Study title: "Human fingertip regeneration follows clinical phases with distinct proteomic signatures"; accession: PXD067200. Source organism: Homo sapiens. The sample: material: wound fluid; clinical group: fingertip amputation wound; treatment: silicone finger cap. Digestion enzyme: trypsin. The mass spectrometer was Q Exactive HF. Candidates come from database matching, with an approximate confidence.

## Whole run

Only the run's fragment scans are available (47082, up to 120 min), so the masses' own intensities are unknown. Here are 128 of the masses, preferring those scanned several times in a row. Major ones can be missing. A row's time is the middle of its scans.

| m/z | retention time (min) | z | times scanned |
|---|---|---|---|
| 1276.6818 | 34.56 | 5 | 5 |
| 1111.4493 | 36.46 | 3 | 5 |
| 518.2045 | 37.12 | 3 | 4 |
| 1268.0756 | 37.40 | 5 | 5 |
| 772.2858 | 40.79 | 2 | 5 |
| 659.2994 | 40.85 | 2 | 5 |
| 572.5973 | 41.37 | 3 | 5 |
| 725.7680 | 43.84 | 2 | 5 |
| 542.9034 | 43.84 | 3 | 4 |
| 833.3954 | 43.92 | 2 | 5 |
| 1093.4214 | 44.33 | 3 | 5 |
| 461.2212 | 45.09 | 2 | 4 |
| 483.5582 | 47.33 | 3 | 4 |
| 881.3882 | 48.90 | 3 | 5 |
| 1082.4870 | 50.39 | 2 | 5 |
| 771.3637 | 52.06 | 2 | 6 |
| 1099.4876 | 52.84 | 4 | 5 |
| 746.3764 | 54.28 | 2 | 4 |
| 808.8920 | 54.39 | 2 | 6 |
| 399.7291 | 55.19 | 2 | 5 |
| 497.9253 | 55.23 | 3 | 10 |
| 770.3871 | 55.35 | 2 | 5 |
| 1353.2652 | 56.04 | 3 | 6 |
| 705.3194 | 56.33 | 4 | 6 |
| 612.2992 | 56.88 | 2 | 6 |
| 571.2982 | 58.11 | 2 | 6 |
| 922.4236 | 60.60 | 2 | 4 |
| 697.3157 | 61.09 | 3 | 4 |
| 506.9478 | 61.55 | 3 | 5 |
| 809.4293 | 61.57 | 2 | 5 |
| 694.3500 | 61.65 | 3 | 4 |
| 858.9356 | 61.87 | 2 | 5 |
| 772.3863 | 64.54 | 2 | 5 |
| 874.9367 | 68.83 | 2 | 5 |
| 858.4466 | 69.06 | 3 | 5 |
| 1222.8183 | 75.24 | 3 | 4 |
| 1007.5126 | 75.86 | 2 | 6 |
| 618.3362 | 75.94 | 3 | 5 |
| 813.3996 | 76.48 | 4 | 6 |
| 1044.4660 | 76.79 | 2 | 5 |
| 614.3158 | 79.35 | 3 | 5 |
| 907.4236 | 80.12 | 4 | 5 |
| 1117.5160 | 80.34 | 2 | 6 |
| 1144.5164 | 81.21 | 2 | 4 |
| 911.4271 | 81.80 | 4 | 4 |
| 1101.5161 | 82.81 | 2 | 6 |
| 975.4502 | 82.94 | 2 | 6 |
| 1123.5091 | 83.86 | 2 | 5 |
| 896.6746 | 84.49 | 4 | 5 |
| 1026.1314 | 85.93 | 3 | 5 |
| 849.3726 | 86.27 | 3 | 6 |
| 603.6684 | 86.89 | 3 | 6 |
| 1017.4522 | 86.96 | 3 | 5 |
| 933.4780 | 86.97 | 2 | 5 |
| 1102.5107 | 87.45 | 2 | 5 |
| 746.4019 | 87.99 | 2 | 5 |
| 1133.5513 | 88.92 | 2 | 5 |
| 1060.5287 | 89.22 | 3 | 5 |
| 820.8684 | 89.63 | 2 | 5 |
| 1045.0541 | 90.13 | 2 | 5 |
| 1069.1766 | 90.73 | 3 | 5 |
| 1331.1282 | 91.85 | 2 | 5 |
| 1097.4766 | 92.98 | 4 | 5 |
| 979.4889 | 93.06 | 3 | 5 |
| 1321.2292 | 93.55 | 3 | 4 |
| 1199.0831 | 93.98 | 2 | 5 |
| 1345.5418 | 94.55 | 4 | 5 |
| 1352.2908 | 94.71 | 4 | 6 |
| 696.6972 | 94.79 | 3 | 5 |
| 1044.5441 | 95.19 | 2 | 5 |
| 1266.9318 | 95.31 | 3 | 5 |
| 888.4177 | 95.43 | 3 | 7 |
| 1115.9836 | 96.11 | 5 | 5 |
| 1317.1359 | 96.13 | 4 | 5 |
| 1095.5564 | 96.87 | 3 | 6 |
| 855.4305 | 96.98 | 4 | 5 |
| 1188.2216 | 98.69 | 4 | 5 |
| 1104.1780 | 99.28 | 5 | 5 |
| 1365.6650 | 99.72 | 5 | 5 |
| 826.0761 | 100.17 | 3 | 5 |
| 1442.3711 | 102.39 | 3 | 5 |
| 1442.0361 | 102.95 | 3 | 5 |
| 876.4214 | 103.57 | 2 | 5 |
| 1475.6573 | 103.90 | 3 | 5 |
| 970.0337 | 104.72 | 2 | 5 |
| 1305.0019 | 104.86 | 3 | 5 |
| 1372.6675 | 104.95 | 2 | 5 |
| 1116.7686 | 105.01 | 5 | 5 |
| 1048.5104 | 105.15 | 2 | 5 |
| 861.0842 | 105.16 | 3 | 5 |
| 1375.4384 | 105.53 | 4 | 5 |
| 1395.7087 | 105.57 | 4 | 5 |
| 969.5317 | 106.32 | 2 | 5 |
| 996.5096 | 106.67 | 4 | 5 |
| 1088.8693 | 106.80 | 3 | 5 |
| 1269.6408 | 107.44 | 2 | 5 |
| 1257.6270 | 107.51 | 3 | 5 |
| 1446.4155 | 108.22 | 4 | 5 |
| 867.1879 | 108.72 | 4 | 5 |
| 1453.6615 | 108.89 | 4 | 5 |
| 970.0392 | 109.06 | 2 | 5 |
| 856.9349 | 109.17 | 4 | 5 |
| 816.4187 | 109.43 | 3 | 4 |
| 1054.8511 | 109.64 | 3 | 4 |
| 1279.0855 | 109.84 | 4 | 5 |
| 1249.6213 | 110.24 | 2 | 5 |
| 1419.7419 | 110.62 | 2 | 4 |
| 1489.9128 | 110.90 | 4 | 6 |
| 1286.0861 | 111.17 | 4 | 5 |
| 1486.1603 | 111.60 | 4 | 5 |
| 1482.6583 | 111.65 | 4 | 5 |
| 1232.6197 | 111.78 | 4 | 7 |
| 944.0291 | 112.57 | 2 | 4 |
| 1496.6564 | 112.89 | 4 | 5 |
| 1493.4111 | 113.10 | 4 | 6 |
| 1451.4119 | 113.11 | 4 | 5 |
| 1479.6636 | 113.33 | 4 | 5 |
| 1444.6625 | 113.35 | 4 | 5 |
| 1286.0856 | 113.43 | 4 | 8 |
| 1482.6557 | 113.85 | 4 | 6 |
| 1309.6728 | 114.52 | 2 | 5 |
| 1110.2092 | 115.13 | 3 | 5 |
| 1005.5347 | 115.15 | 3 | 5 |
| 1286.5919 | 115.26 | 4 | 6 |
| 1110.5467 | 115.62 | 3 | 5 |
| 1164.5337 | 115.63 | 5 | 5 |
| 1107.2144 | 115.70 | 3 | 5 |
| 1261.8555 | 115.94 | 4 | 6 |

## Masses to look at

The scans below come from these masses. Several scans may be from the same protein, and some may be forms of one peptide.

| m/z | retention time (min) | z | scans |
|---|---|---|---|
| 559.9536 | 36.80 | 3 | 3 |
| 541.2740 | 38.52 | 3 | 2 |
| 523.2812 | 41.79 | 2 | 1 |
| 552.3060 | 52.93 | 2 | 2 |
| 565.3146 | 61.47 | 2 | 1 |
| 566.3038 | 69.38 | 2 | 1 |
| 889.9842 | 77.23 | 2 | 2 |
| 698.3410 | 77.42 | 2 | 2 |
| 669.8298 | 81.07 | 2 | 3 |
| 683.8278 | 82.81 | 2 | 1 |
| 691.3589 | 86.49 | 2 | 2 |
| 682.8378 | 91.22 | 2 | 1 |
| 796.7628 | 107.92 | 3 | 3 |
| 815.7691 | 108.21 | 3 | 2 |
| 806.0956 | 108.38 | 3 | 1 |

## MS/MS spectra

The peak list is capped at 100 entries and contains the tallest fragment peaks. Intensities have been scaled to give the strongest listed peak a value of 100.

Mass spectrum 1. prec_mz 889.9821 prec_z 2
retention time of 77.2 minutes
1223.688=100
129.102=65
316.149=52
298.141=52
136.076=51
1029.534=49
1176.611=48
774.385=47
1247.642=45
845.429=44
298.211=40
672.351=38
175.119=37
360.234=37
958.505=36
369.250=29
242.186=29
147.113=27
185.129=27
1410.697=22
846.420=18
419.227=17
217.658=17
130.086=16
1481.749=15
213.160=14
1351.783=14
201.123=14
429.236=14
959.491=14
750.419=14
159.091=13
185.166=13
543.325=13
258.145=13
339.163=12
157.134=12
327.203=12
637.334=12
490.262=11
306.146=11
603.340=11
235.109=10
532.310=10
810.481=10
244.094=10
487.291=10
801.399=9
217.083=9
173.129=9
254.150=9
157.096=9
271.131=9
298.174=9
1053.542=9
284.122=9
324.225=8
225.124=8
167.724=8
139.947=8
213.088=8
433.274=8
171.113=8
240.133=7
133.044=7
Call: ALLAYAFALAGNQDK[Carbamidomethyl]R
Certainty: 75%
Fragment matches:
136.08  imm(Y)
157.13  a2
175.12  y1
185.13  b2
235.11  internal-AY
244.09  internal-QD
298.21  b3
306.15  internal-AYA
360.23  y2
369.25  b4
419.23  internal-LAYA
532.31  b5
603.34  b6
750.42  b7
774.39  y6
845.43  y7
958.51  y8
1029.53  y9
1176.61  y10
1247.64  y11
1410.70  y12
1481.75  y13

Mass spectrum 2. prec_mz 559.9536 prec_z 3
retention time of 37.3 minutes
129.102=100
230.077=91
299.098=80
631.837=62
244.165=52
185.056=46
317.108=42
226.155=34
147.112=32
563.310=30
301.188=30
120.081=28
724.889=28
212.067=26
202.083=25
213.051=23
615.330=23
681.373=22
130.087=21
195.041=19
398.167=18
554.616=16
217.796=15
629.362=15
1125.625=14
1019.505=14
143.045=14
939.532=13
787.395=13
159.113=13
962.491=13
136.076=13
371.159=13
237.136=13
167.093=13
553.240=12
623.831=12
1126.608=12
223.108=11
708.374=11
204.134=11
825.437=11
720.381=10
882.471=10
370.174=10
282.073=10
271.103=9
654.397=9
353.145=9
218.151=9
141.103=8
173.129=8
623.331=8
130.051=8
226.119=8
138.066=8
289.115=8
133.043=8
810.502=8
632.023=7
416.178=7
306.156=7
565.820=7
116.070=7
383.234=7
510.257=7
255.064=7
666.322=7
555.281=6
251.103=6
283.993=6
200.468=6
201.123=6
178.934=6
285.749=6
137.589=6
Call: DNSVHWERPQK[Carbamidomethyl]PK
Certainty: 70%
Fragment matches:
129.10  y1-H2O
130.09  y1-NH3
147.11  y1
202.08  a2
212.07  b2-H2O
213.05  b2-NH3
226.12  internal-PQ
226.16  y2-H2O
230.08  b2
237.14  internal-VH
244.17  y2
289.12  a3
299.10  b3-H2O
317.11  b3
398.17  b4-H2O
416.18  b4
553.24  b5
563.31  y8²⁺
623.33  y9-NH3²⁺
623.83  y9-NH3²⁺+i
631.84  y9²⁺
654.40  y5
681.37  y10²⁺
724.89  y11²⁺
810.50  y6
939.53  y7
1125.63  y8

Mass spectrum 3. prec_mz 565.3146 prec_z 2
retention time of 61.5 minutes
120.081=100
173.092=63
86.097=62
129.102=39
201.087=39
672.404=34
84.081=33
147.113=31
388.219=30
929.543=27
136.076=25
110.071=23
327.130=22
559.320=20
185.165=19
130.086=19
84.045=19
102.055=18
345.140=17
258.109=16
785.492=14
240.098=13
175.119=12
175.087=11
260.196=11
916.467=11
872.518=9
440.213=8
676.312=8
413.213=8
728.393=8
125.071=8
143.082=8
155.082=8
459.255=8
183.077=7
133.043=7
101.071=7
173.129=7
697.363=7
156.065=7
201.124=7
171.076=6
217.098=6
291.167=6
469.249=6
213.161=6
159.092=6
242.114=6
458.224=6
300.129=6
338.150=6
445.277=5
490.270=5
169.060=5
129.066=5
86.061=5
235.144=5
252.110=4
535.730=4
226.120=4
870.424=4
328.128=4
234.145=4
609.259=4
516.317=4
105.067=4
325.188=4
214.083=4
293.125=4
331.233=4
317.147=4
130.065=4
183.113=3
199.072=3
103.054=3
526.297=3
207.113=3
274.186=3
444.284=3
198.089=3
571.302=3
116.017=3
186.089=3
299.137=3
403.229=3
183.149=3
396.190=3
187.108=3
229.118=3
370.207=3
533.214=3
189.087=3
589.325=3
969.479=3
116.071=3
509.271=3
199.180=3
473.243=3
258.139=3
Call: [Delta:H(2)C(2)]-SSGSLLNNAIK
Certainty: 80%
Fragment matches:
84.08  imm(K-NH3)
86.06  a1
86.10  imm(L/I)
129.10  y1-H2O
130.09  y1-NH3
147.11  y1
173.09  a2
173.13  internal-SL-CO
183.08  b2-H2O
183.11  internal-SL-H2O
201.09  b2
201.12  internal-SL
240.10  b3-H2O
258.11  b3
260.20  y2
300.13  internal-NNA
317.15  a4
327.13  b4-H2O
331.23  y3
345.14  b4
413.21  internal-LNNA
440.21  b5-H2O
445.28  y4
458.22  b5
559.32  y5
571.30  b6
672.40  y6
785.49  y7
870.42  b9
872.52  y8
929.54  y9

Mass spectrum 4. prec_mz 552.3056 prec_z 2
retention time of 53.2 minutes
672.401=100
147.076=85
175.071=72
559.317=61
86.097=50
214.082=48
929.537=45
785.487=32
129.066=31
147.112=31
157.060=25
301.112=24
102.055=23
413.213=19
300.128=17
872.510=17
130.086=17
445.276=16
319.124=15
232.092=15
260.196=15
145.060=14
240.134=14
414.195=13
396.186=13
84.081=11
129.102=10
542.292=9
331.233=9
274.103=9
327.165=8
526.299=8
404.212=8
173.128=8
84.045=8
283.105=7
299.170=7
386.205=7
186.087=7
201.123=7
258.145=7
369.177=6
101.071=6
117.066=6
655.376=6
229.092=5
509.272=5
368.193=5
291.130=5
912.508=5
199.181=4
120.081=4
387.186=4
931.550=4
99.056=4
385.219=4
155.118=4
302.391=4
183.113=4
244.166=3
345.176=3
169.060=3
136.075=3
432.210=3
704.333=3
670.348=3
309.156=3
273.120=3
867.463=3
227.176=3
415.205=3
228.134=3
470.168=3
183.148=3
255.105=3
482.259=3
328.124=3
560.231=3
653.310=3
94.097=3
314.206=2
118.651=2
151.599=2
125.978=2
Call: SSGSLLNNAIK
Certainty: 99%
Fragment matches:
84.08  imm(K-NH3)
86.10  imm(L/I)
117.07  internal-SG-CO
129.10  y1-H2O
130.09  y1-NH3
145.06  internal-SG
147.08  a2
147.11  y1
157.06  b2-H2O
173.13  internal-SL-CO
175.07  b2
183.11  internal-SL-H2O
186.09  internal-NA
199.18  internal-LL-CO
201.12  internal-SL
214.08  b3-H2O
227.18  internal-LL
228.13  internal-LN
229.09  internal-NN
232.09  b3
240.13  internal-GSL-H2O
258.15  internal-GSL
260.20  y2
291.13  a4
299.17  internal-NAI
300.13  internal-NNA
301.11  b4-H2O
314.21  y3-NH3
319.12  b4
331.23  y3
345.18  internal-SGSL
404.21  a5
413.21  internal-LNNA
414.20  b5-H2O
432.21  b5
445.28  y4
542.29  y5-NH3
559.32  y5
655.38  y6-NH3
672.40  y6
785.49  y7
872.51  y8
912.51  y9-NH3
929.54  y9

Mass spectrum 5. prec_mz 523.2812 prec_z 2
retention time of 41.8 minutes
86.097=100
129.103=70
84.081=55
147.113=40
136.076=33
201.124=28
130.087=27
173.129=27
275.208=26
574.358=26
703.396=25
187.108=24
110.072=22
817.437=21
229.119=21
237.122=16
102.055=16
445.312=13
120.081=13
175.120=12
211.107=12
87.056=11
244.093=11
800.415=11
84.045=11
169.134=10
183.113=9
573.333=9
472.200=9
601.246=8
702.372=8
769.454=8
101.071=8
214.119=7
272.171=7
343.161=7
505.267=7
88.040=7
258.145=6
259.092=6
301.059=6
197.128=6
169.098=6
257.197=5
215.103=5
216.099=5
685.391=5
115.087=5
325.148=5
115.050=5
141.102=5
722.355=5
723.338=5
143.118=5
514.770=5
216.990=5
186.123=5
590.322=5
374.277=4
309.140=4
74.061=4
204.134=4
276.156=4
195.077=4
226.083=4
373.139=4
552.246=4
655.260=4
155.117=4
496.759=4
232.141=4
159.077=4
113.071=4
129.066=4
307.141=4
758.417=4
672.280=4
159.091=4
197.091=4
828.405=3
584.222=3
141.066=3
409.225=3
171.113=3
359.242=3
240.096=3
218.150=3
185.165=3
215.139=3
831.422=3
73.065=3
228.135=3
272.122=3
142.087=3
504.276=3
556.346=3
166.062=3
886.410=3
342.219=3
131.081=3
Call: [Formyl]-SLNEEAVKK
Certainty: 55%
Also possible: S[Formyl]LNEEAVKK (prob. 35%)
Too few site-determining ions to place the modification firmly.
Fragment matches, assuming the first:
84.05  imm(E-H2O)
84.08  imm(K-NH3)
86.10  imm(L/I)
87.06  imm(N)
88.04  a1
102.06  imm(E)
129.10  y1-H2O
130.09  y1-NH3
143.12  internal-AV-CO
147.11  y1
171.11  internal-AV
201.12  a2
211.11  b2-H2O
216.10  internal-NE-CO
226.08  internal-NE-H2O
228.14  internal-LN
229.12  b2
244.09  internal-NE
257.20  y2-H2O
259.09  internal-EE
275.21  y2
325.15  b3-H2O
343.16  b3
374.28  y3
409.23  y7²⁺
445.31  y4
472.20  b4
514.77  parent-NH3²⁺
556.35  y5-H2O
574.36  y5
584.22  b5-NH3
601.25  b5
655.26  b6-NH3
672.28  b6
685.39  y6-H2O
703.40  y6
800.42  y7-NH3
817.44  y7

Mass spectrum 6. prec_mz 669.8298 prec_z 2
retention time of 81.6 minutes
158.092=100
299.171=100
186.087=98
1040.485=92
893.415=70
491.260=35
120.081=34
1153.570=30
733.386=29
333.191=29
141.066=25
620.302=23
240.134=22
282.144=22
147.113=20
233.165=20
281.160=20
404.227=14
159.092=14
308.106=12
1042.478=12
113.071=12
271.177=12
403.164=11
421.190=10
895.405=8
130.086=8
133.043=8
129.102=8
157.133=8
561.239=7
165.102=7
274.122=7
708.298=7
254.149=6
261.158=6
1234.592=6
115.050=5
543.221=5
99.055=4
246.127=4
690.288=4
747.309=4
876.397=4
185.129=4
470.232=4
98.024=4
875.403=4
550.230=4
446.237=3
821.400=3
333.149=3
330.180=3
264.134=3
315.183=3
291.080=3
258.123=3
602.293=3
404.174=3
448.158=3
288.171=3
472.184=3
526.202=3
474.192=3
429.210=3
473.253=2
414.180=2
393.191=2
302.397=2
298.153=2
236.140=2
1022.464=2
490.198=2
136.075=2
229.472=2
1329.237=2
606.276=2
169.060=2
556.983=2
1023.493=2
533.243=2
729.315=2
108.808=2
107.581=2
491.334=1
Call: NALFC[Carbamidomethyl]LESAWK
Certainty: 99%
Fragment matches:
120.08  imm(F)
129.10  y1-H2O
130.09  y1-NH3
133.04  imm(C(cam))
147.11  y1
157.13  internal-AL-CO
158.09  a2
159.09  imm(W)
169.06  b2-NH3
185.13  internal-AL
186.09  b2
233.17  internal-LF-CO
246.13  internal-C[Carbamidomethyl]L-CO
258.12  internal-AW
261.16  internal-LF
271.18  a3
274.12  internal-C[Carbamidomethyl]L
281.16  b3-H2O
282.14  b3-NH3
299.17  b3
308.11  internal-FC[Carbamidomethyl]
315.18  y2-H2O
333.19  y2
403.16  internal-C[Carbamidomethyl]LE
404.23  y3
421.19  internal-LFC[Carbamidomethyl]
429.21  b4-NH3
446.24  b4
473.25  y4-H2O
490.20  internal-C[Carbamidomethyl]LES
491.26  y4
550.23  internal-FC[Carbamidomethyl]LE
602.29  y5-H2O
620.30  y5
733.39  y6
875.40  y7-H2O
876.40  y7-NH3
893.42  y7
1040.49  y8
1153.57  y9

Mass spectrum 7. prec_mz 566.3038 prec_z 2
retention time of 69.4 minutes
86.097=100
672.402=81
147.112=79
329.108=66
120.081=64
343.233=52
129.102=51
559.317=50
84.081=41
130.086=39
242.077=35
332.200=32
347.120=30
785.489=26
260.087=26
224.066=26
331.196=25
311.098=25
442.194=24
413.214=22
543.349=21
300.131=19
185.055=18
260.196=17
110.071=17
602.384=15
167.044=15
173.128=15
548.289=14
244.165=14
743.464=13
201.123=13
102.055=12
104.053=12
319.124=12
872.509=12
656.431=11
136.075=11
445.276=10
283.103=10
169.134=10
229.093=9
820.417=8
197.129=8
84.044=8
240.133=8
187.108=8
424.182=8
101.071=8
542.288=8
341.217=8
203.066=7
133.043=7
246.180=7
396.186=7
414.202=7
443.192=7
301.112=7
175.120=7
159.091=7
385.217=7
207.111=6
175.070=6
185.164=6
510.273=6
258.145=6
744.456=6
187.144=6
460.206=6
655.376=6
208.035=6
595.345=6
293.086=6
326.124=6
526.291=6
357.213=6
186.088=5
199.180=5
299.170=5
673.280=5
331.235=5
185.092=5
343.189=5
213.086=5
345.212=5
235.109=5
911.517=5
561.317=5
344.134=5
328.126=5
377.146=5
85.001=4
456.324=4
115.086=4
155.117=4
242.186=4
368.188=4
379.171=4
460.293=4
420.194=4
Relative to scan 4, the neutral mass is about 28.00 Da heavier. The peaks in common include scan 4's y1, y2, y3, y4, y5, y6, y7 and y8. Shifted by that mass: that scan's b2 to 203.07, b3 to 260.09, b4 to 347.12, b5 to 460.21.
Call: [Formyl]-SSGSLLNNAIK
Certainty: 65%
Also possible: S[Formyl]SGSLLNNAIK (prob. 10%); SS[Formyl]GSLLNNAIK (prob. 10%)
Too few site-determining ions to place the modification firmly.
Fragment matches, assuming the first:
84.08  imm(K-NH3)
86.10  imm(L/I)
129.10  y1-H2O
130.09  y1-NH3
147.11  y1
173.13  internal-SL-CO
175.07  a2
185.06  b2-H2O
186.09  internal-NA
201.12  internal-SL
203.07  b2
229.09  internal-NN
240.13  internal-GSL-H2O
242.08  b3-H2O
242.19  y2-H2O
258.15  internal-GSL
260.09  b3
260.20  y2
299.17  internal-NAI
300.13  internal-NNA
319.12  a4
329.11  b4-H2O
331.24  y3
341.22  internal-LLN
347.12  b4
413.21  internal-LNNA
442.19  b5-H2O
445.28  y4
460.21  b5
542.29  y5-NH3
559.32  y5
655.38  y6-NH3
672.40  y6
785.49  y7
872.51  y8
911.52  y9-H2O

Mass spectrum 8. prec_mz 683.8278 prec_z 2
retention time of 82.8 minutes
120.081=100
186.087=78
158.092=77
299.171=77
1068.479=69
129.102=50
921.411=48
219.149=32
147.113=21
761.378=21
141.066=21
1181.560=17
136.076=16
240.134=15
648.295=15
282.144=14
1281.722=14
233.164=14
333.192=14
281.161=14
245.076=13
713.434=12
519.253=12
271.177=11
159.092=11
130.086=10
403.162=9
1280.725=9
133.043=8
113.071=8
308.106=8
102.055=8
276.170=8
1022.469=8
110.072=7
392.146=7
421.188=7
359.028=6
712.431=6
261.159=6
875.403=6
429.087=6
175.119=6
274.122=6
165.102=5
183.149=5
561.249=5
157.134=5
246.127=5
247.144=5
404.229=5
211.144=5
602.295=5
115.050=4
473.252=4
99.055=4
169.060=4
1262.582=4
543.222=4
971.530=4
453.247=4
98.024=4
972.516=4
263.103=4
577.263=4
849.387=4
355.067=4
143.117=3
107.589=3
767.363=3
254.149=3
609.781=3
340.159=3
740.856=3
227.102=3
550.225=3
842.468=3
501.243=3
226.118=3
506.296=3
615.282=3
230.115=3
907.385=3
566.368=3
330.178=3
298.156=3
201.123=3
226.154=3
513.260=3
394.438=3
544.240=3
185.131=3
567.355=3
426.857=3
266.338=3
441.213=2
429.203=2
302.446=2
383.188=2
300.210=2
Relative to scan 6, this peptide measures about 28.00 Da heavier. Recurring here: that scan's b2, b3, y1, y2 and y3. Moved by the same mass: that scan's y4 to 519.25, y5 to 648.30, y6 to 761.38, y7 to 921.41, y8 to 1068.48.
Call: NALFC[Carbamidomethyl]LES[Formyl]AWK
Certainty: 90%
Fragment matches:
102.06  imm(E)
120.08  imm(F)
129.10  y1-H2O
130.09  y1-NH3
133.04  imm(C(cam))
147.11  y1
158.09  a2
159.09  imm(W)
169.06  b2-NH3
186.09  b2
233.16  internal-LF-CO
245.08  internal-ES[Formyl]
246.13  internal-C[Carbamidomethyl]L-CO
261.16  internal-LF
271.18  a3
274.12  internal-C[Carbamidomethyl]L
281.16  b3-H2O
282.14  b3-NH3
299.17  b3
308.11  internal-FC[Carbamidomethyl]
333.19  y2
403.16  internal-C[Carbamidomethyl]LE
404.23  y3
421.19  internal-LFC[Carbamidomethyl]
501.24  y4-H2O
519.25  y4
648.30  y5
761.38  y6
921.41  y7
1068.48  y8
1181.56  y9

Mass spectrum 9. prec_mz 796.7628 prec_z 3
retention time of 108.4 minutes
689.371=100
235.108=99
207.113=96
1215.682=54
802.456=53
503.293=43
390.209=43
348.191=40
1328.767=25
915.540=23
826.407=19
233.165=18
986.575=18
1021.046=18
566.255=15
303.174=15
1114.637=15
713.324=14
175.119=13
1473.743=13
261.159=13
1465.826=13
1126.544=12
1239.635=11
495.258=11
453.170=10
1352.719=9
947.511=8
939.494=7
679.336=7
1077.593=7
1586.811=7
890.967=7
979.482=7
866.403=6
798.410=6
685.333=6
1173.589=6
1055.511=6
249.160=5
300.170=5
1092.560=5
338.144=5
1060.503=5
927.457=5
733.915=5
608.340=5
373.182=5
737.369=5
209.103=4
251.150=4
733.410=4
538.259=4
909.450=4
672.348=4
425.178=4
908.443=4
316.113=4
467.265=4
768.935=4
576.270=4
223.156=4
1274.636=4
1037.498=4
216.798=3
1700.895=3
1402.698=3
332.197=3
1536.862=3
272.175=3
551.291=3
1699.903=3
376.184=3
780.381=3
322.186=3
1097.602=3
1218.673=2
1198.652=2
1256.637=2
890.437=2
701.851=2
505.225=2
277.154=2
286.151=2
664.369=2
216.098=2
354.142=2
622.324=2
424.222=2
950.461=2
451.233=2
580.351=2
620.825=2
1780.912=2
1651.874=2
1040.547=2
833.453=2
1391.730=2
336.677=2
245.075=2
Call: AYIFIDEAHITQALIWLSQR
Certainty: 99%
Fragment matches:
175.12  y1
207.11  a2
209.10  internal-AH
216.10  internal-SQ
223.16  internal-HI-CO
233.17  internal-IF-CO
235.11  b2
245.08  internal-DE
249.16  internal-YI-CO
251.15  internal-HI
261.16  internal-IF
272.18  internal-IW-CO
277.15  internal-YI
286.15  y2-NH3
300.17  internal-IW
303.17  y2
316.11  internal-DEA
322.19  internal-AHI
336.68  y5-NH3²⁺
338.14  internal-EAH
348.19  b3
373.18  y3-NH3
376.18  internal-FID
390.21  y3
424.22  internal-YIF
453.17  internal-DEAH
467.27  a4
495.26  b4
503.29  y4
505.23  internal-FIDE
580.35  a5
608.34  b5
672.35  y5-NH3
689.37  y5
701.85  b12²⁺
733.41  y12²⁺
733.92  y12²⁺+i
737.37  b13²⁺
768.94  y13²⁺
802.46  y6
833.45  y14²⁺
890.97  y15²⁺
915.54  y7
947.51  y16²⁺
986.58  y8
1021.05  y17²⁺
1060.50  b9
1077.59  y18²⁺
1097.60  y9-NH3
1114.64  y9
1173.59  b10
1198.65  y10-NH3
1215.68  y10
1256.64  b11-H2O
1274.64  b11
1328.77  y11
1402.70  b12
1465.83  y12
1473.74  b13
1536.86  y13
1586.81  b14
1699.90  b15
1700.90  b15+i

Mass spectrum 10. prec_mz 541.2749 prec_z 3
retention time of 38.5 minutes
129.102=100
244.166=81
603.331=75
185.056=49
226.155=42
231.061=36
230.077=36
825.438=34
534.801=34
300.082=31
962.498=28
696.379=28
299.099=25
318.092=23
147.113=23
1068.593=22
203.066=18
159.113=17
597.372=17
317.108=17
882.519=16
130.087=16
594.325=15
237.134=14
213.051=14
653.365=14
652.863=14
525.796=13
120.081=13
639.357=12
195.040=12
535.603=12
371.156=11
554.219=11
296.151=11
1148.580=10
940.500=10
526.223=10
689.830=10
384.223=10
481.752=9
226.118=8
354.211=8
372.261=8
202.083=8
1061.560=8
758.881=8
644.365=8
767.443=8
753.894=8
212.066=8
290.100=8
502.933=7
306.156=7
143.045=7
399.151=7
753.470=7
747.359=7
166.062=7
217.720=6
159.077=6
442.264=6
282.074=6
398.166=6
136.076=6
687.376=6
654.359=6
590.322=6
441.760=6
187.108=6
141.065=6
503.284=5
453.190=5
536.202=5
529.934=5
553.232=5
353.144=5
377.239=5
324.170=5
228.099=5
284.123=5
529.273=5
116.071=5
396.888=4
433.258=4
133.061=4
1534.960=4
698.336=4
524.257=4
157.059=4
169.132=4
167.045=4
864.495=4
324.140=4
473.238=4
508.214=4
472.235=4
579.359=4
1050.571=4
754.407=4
Call: DN[Deamidated]SVHWERPQKPK
Certainty: 98%
Fragment matches:
129.10  y1-H2O
130.09  y1-NH3
147.11  y1
159.11  internal-SV-CO
187.11  internal-SV
203.07  a2
213.05  b2-H2O
226.12  internal-PQ
226.16  y2-H2O
231.06  b2
237.13  internal-VH
244.17  y2
290.10  a3
300.08  b3-H2O
318.09  b3
354.21  internal-PQK
372.26  y3
377.24  y6²⁺
399.15  b4-H2O
441.76  y7²⁺
442.26  y7²⁺+i
453.19  internal-HWE
502.93  y12³⁺
525.80  y8-H2O²⁺
526.22  a5
534.80  y8²⁺
535.60  parent-NH3³⁺
553.23  b9-NH3²⁺
554.22  b5
594.33  y9-H2O²⁺
597.37  y5
603.33  y9²⁺
652.86  y10²⁺
653.37  y10²⁺+i
687.38  y11-H2O²⁺
689.83  b11²⁺
696.38  y11²⁺
753.47  y6
753.89  y12²⁺
864.50  y7-H2O
882.52  y7
1068.59  y8

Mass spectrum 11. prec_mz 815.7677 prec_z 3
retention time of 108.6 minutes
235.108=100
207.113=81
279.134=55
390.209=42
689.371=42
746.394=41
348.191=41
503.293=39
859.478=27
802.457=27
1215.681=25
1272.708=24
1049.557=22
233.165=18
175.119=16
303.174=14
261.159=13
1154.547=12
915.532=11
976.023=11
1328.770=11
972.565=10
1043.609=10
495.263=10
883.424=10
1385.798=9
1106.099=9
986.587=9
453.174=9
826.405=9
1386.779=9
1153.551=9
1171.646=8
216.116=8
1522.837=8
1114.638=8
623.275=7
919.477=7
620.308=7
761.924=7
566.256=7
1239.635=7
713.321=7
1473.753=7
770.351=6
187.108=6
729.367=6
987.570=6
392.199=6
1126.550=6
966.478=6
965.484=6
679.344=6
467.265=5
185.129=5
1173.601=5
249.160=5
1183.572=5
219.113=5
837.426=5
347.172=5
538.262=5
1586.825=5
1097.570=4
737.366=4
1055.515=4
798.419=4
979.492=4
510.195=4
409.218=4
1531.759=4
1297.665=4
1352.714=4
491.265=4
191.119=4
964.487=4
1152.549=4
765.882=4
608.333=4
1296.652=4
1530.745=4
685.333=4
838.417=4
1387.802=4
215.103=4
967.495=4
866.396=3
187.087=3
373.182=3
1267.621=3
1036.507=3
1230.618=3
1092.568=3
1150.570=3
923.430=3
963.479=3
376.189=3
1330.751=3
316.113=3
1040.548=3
Call: AYIFIDEAH[Carbamidomethyl]ITQALIWLSQR
Certainty: 50%
Fragment matches:
175.12  y1
185.13  internal-AL
207.11  a2
233.17  internal-IF-CO
235.11  b2
261.16  internal-IF
303.17  y2
316.11  internal-DEA
348.19  b3
373.18  y3-NH3
376.19  internal-FID
390.21  y3
409.22  internal-H[Carbamidomethyl]IT
467.27  a4
495.26  b4
503.29  y4
510.20  internal-DEAH[Carbamidomethyl]
689.37  y5
761.92  y12²⁺
765.88  b13²⁺
802.46  y6
915.53  y7
919.48  y15²⁺
963.48  b16-NH3²⁺
976.02  y16²⁺
986.59  y8
1040.55  y17-H2O²⁺
1049.56  y17²⁺
1097.57  y18-NH3²⁺
1106.10  y18²⁺
1114.64  y9
1215.68  y10
1230.62  b10
1328.77  y11
1522.84  y12
1530.75  b13
1531.76  b13+i

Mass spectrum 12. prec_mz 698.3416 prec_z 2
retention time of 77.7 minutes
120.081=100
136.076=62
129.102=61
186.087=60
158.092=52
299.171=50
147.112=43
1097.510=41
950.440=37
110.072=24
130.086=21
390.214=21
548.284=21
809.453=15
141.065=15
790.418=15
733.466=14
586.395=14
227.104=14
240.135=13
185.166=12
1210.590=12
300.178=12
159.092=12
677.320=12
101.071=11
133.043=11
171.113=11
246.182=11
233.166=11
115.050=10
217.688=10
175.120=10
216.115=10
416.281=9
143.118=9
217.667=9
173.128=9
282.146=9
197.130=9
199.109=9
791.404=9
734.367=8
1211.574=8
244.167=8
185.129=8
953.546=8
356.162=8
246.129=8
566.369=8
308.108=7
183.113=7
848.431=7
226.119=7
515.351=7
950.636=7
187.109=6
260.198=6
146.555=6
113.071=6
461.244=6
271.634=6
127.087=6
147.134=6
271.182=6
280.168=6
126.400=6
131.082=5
Call: unknown

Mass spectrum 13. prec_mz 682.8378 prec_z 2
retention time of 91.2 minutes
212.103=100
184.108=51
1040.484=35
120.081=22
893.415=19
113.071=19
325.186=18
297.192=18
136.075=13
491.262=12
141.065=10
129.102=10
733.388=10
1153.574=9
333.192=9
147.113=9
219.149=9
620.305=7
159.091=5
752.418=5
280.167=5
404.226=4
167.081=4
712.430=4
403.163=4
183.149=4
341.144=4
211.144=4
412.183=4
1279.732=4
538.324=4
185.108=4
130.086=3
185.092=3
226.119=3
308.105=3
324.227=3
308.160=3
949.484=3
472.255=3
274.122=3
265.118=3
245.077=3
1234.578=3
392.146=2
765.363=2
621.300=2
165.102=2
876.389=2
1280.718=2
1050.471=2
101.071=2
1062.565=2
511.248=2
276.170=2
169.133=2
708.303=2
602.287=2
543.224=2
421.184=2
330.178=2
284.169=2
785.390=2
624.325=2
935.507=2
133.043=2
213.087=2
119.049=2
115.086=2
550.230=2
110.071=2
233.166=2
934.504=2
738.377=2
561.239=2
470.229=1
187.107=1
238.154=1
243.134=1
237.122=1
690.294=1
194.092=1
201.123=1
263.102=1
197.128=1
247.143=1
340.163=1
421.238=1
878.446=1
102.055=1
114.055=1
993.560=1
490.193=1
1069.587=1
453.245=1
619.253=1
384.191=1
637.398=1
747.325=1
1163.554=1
Compared with scan 6, the neutral mass is about 26.02 Da heavier. The peaks in common include that scan's y2, y3, y4, y5, y6, y7, y8 and y9. Moved by the same mass: scan 6's b2 to 212.10, b3 to 325.19, b4 to 472.26.
Call: [Delta:H(2)C(2)]-NALFC[Carbamidomethyl]LESAWK
Certainty: 85%
Fragment matches:
102.06  imm(E)
113.07  a1
120.08  imm(F)
129.10  y1-H2O
130.09  y1-NH3
133.04  imm(C(cam))
141.07  b1
147.11  y1
159.09  imm(W)
184.11  a2
194.09  b2-H2O
212.10  b2
243.13  internal-LE
274.12  internal-C[Carbamidomethyl]L
297.19  a3
308.11  internal-FC[Carbamidomethyl]
308.16  b3-NH3
325.19  b3
333.19  y2
403.16  internal-C[Carbamidomethyl]LE
404.23  y3
472.26  b4
490.19  internal-C[Carbamidomethyl]LES
491.26  y4
550.23  internal-FC[Carbamidomethyl]LE
602.29  y5-H2O
620.31  y5
733.39  y6
876.39  y7-NH3
893.42  y7
1040.48  y8
1153.57  y9

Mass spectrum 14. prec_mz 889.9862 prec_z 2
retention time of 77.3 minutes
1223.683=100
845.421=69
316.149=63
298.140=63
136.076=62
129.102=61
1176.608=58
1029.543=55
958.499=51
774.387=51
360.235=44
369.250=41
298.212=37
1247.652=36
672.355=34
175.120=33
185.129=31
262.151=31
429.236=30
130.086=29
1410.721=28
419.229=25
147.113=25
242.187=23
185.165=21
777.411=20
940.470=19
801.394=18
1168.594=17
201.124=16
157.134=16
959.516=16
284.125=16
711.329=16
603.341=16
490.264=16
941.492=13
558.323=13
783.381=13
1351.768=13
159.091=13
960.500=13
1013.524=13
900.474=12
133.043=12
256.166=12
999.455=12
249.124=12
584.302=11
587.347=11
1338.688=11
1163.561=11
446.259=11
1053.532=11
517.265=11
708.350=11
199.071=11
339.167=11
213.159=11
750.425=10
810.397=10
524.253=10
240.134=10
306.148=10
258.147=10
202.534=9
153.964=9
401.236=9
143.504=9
Call: ALLAYAFALAGNQDK[Carbamidomethyl]R
Certainty: 40%
Fragment matches:
136.08  imm(Y)
157.13  a2
175.12  y1
185.13  b2
256.17  internal-ALA
298.21  b3
306.15  internal-AYA
360.24  y2
369.25  b4
419.23  internal-LAYA
603.34  b6
750.43  b7
774.39  y6
845.42  y7
941.49  y8-NH3
958.50  y8
1029.54  y9
1176.61  y10
1247.65  y11
1410.72  y12

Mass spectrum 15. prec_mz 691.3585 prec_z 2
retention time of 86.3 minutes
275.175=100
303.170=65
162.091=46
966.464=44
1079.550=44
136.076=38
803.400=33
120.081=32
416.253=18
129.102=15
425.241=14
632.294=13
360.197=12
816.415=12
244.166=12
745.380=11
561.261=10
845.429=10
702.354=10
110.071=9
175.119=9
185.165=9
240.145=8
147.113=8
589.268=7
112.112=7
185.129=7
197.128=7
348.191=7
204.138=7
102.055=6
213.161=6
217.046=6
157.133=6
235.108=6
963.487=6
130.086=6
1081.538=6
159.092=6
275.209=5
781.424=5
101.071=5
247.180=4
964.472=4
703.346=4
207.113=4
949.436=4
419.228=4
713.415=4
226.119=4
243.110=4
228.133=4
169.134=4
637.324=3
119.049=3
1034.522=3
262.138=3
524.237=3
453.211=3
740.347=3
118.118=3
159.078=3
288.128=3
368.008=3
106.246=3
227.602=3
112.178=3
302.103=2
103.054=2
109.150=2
Call: LAYAFALAGNQDK
Certainty: 98%
Fragment matches:
101.07  imm(Q)
120.08  imm(F)
129.10  y1-H2O
130.09  y1-NH3
136.08  imm(Y)
147.11  y1
157.13  a2
185.13  b2
243.11  internal-AGN
262.14  y2
348.19  b3
419.23  b4
453.21  internal-AYAF
561.26  y5
632.29  y6
637.32  b6
745.38  y7
816.42  y8
963.49  y9
1034.52  y10

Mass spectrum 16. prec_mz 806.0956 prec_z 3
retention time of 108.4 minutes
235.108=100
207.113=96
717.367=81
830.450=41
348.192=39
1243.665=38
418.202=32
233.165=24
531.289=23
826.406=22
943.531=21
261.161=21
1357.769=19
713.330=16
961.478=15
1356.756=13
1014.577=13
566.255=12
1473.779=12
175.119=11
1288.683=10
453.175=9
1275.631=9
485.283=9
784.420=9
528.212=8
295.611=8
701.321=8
Relative to scan 9, the neutral mass is about 28.00 Da heavier. Shared peaks include that scan's b2, b3 and y1. Moved by the same mass: scan 9's y3 to 418.20, y4 to 531.29, y5 to 717.37, y6 to 830.45, y7 to 943.53.
Call: AYIFIDEAHITQALIWLS[Formyl]QR
Certainty: 85%
Fragment matches:
175.12  y1
207.11  a2
233.17  internal-IF-CO
235.11  b2
261.16  internal-IF
348.19  b3
418.20  y3
453.18  internal-DEAH
531.29  y4
717.37  y5
830.45  y6
943.53  y7
1014.58  y8
1243.67  y10
1356.76  y11
1357.77  y11+i

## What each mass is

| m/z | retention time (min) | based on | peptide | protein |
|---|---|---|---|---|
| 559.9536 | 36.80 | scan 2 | DNSVHWERPQK[Carbamidomethyl]PK (uncertain) | A2M, if the peptide is right |
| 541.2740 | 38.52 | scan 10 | DN[Deamidated]SVHWERPQKPK | A2M |
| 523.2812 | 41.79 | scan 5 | [Formyl]-SLNEEAVKK (site uncertain) | A2M |
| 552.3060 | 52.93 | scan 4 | SSGSLLNNAIK | A2M (or a close relative) |
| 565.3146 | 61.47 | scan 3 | [Delta:H(2)C(2)]-SSGSLLNNAIK (uncertain) | A2M (or a close relative), if the peptide is right |
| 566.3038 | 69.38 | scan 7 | [Formyl]-SSGSLLNNAIK (site uncertain) | A2M (or a close relative) |
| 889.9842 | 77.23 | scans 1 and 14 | ALLAYAFALAGNQDK[Carbamidomethyl]R (uncertain) | A2M, if the peptide is right |
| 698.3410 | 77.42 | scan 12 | unlabelled | - |
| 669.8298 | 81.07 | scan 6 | NALFC[Carbamidomethyl]LESAWK | A2M |
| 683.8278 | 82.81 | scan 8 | NALFC[Carbamidomethyl]LES[Formyl]AWK | A2M |
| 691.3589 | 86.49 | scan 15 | LAYAFALAGNQDK | A2M |
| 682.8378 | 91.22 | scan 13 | [Delta:H(2)C(2)]-NALFC[Carbamidomethyl]LESAWK | A2M |
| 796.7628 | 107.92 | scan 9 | AYIFIDEAHITQALIWLSQR | A2M |
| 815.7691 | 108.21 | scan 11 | AYIFIDEAH[Carbamidomethyl]ITQALIWLSQR (only a guess) | A2M, if the peptide is right |
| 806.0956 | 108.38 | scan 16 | AYIFIDEAHITQALIWLS[Formyl]QR | A2M |

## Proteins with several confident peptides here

- Scans 4, 5, 6, 7, 8, 9, 10, 13, 15 and 16: 6 peptides of Alpha-2-macroglobulin (A2M, P01023). These scans cover residues 1054-1073, 1082-1092, 1123-1133, 1150-1162 and 1169-1190 of its 1474 residues. 1 of the peptides could also come from a close relative. Scans 1, 2, 3, 11 and 14 may belong here too.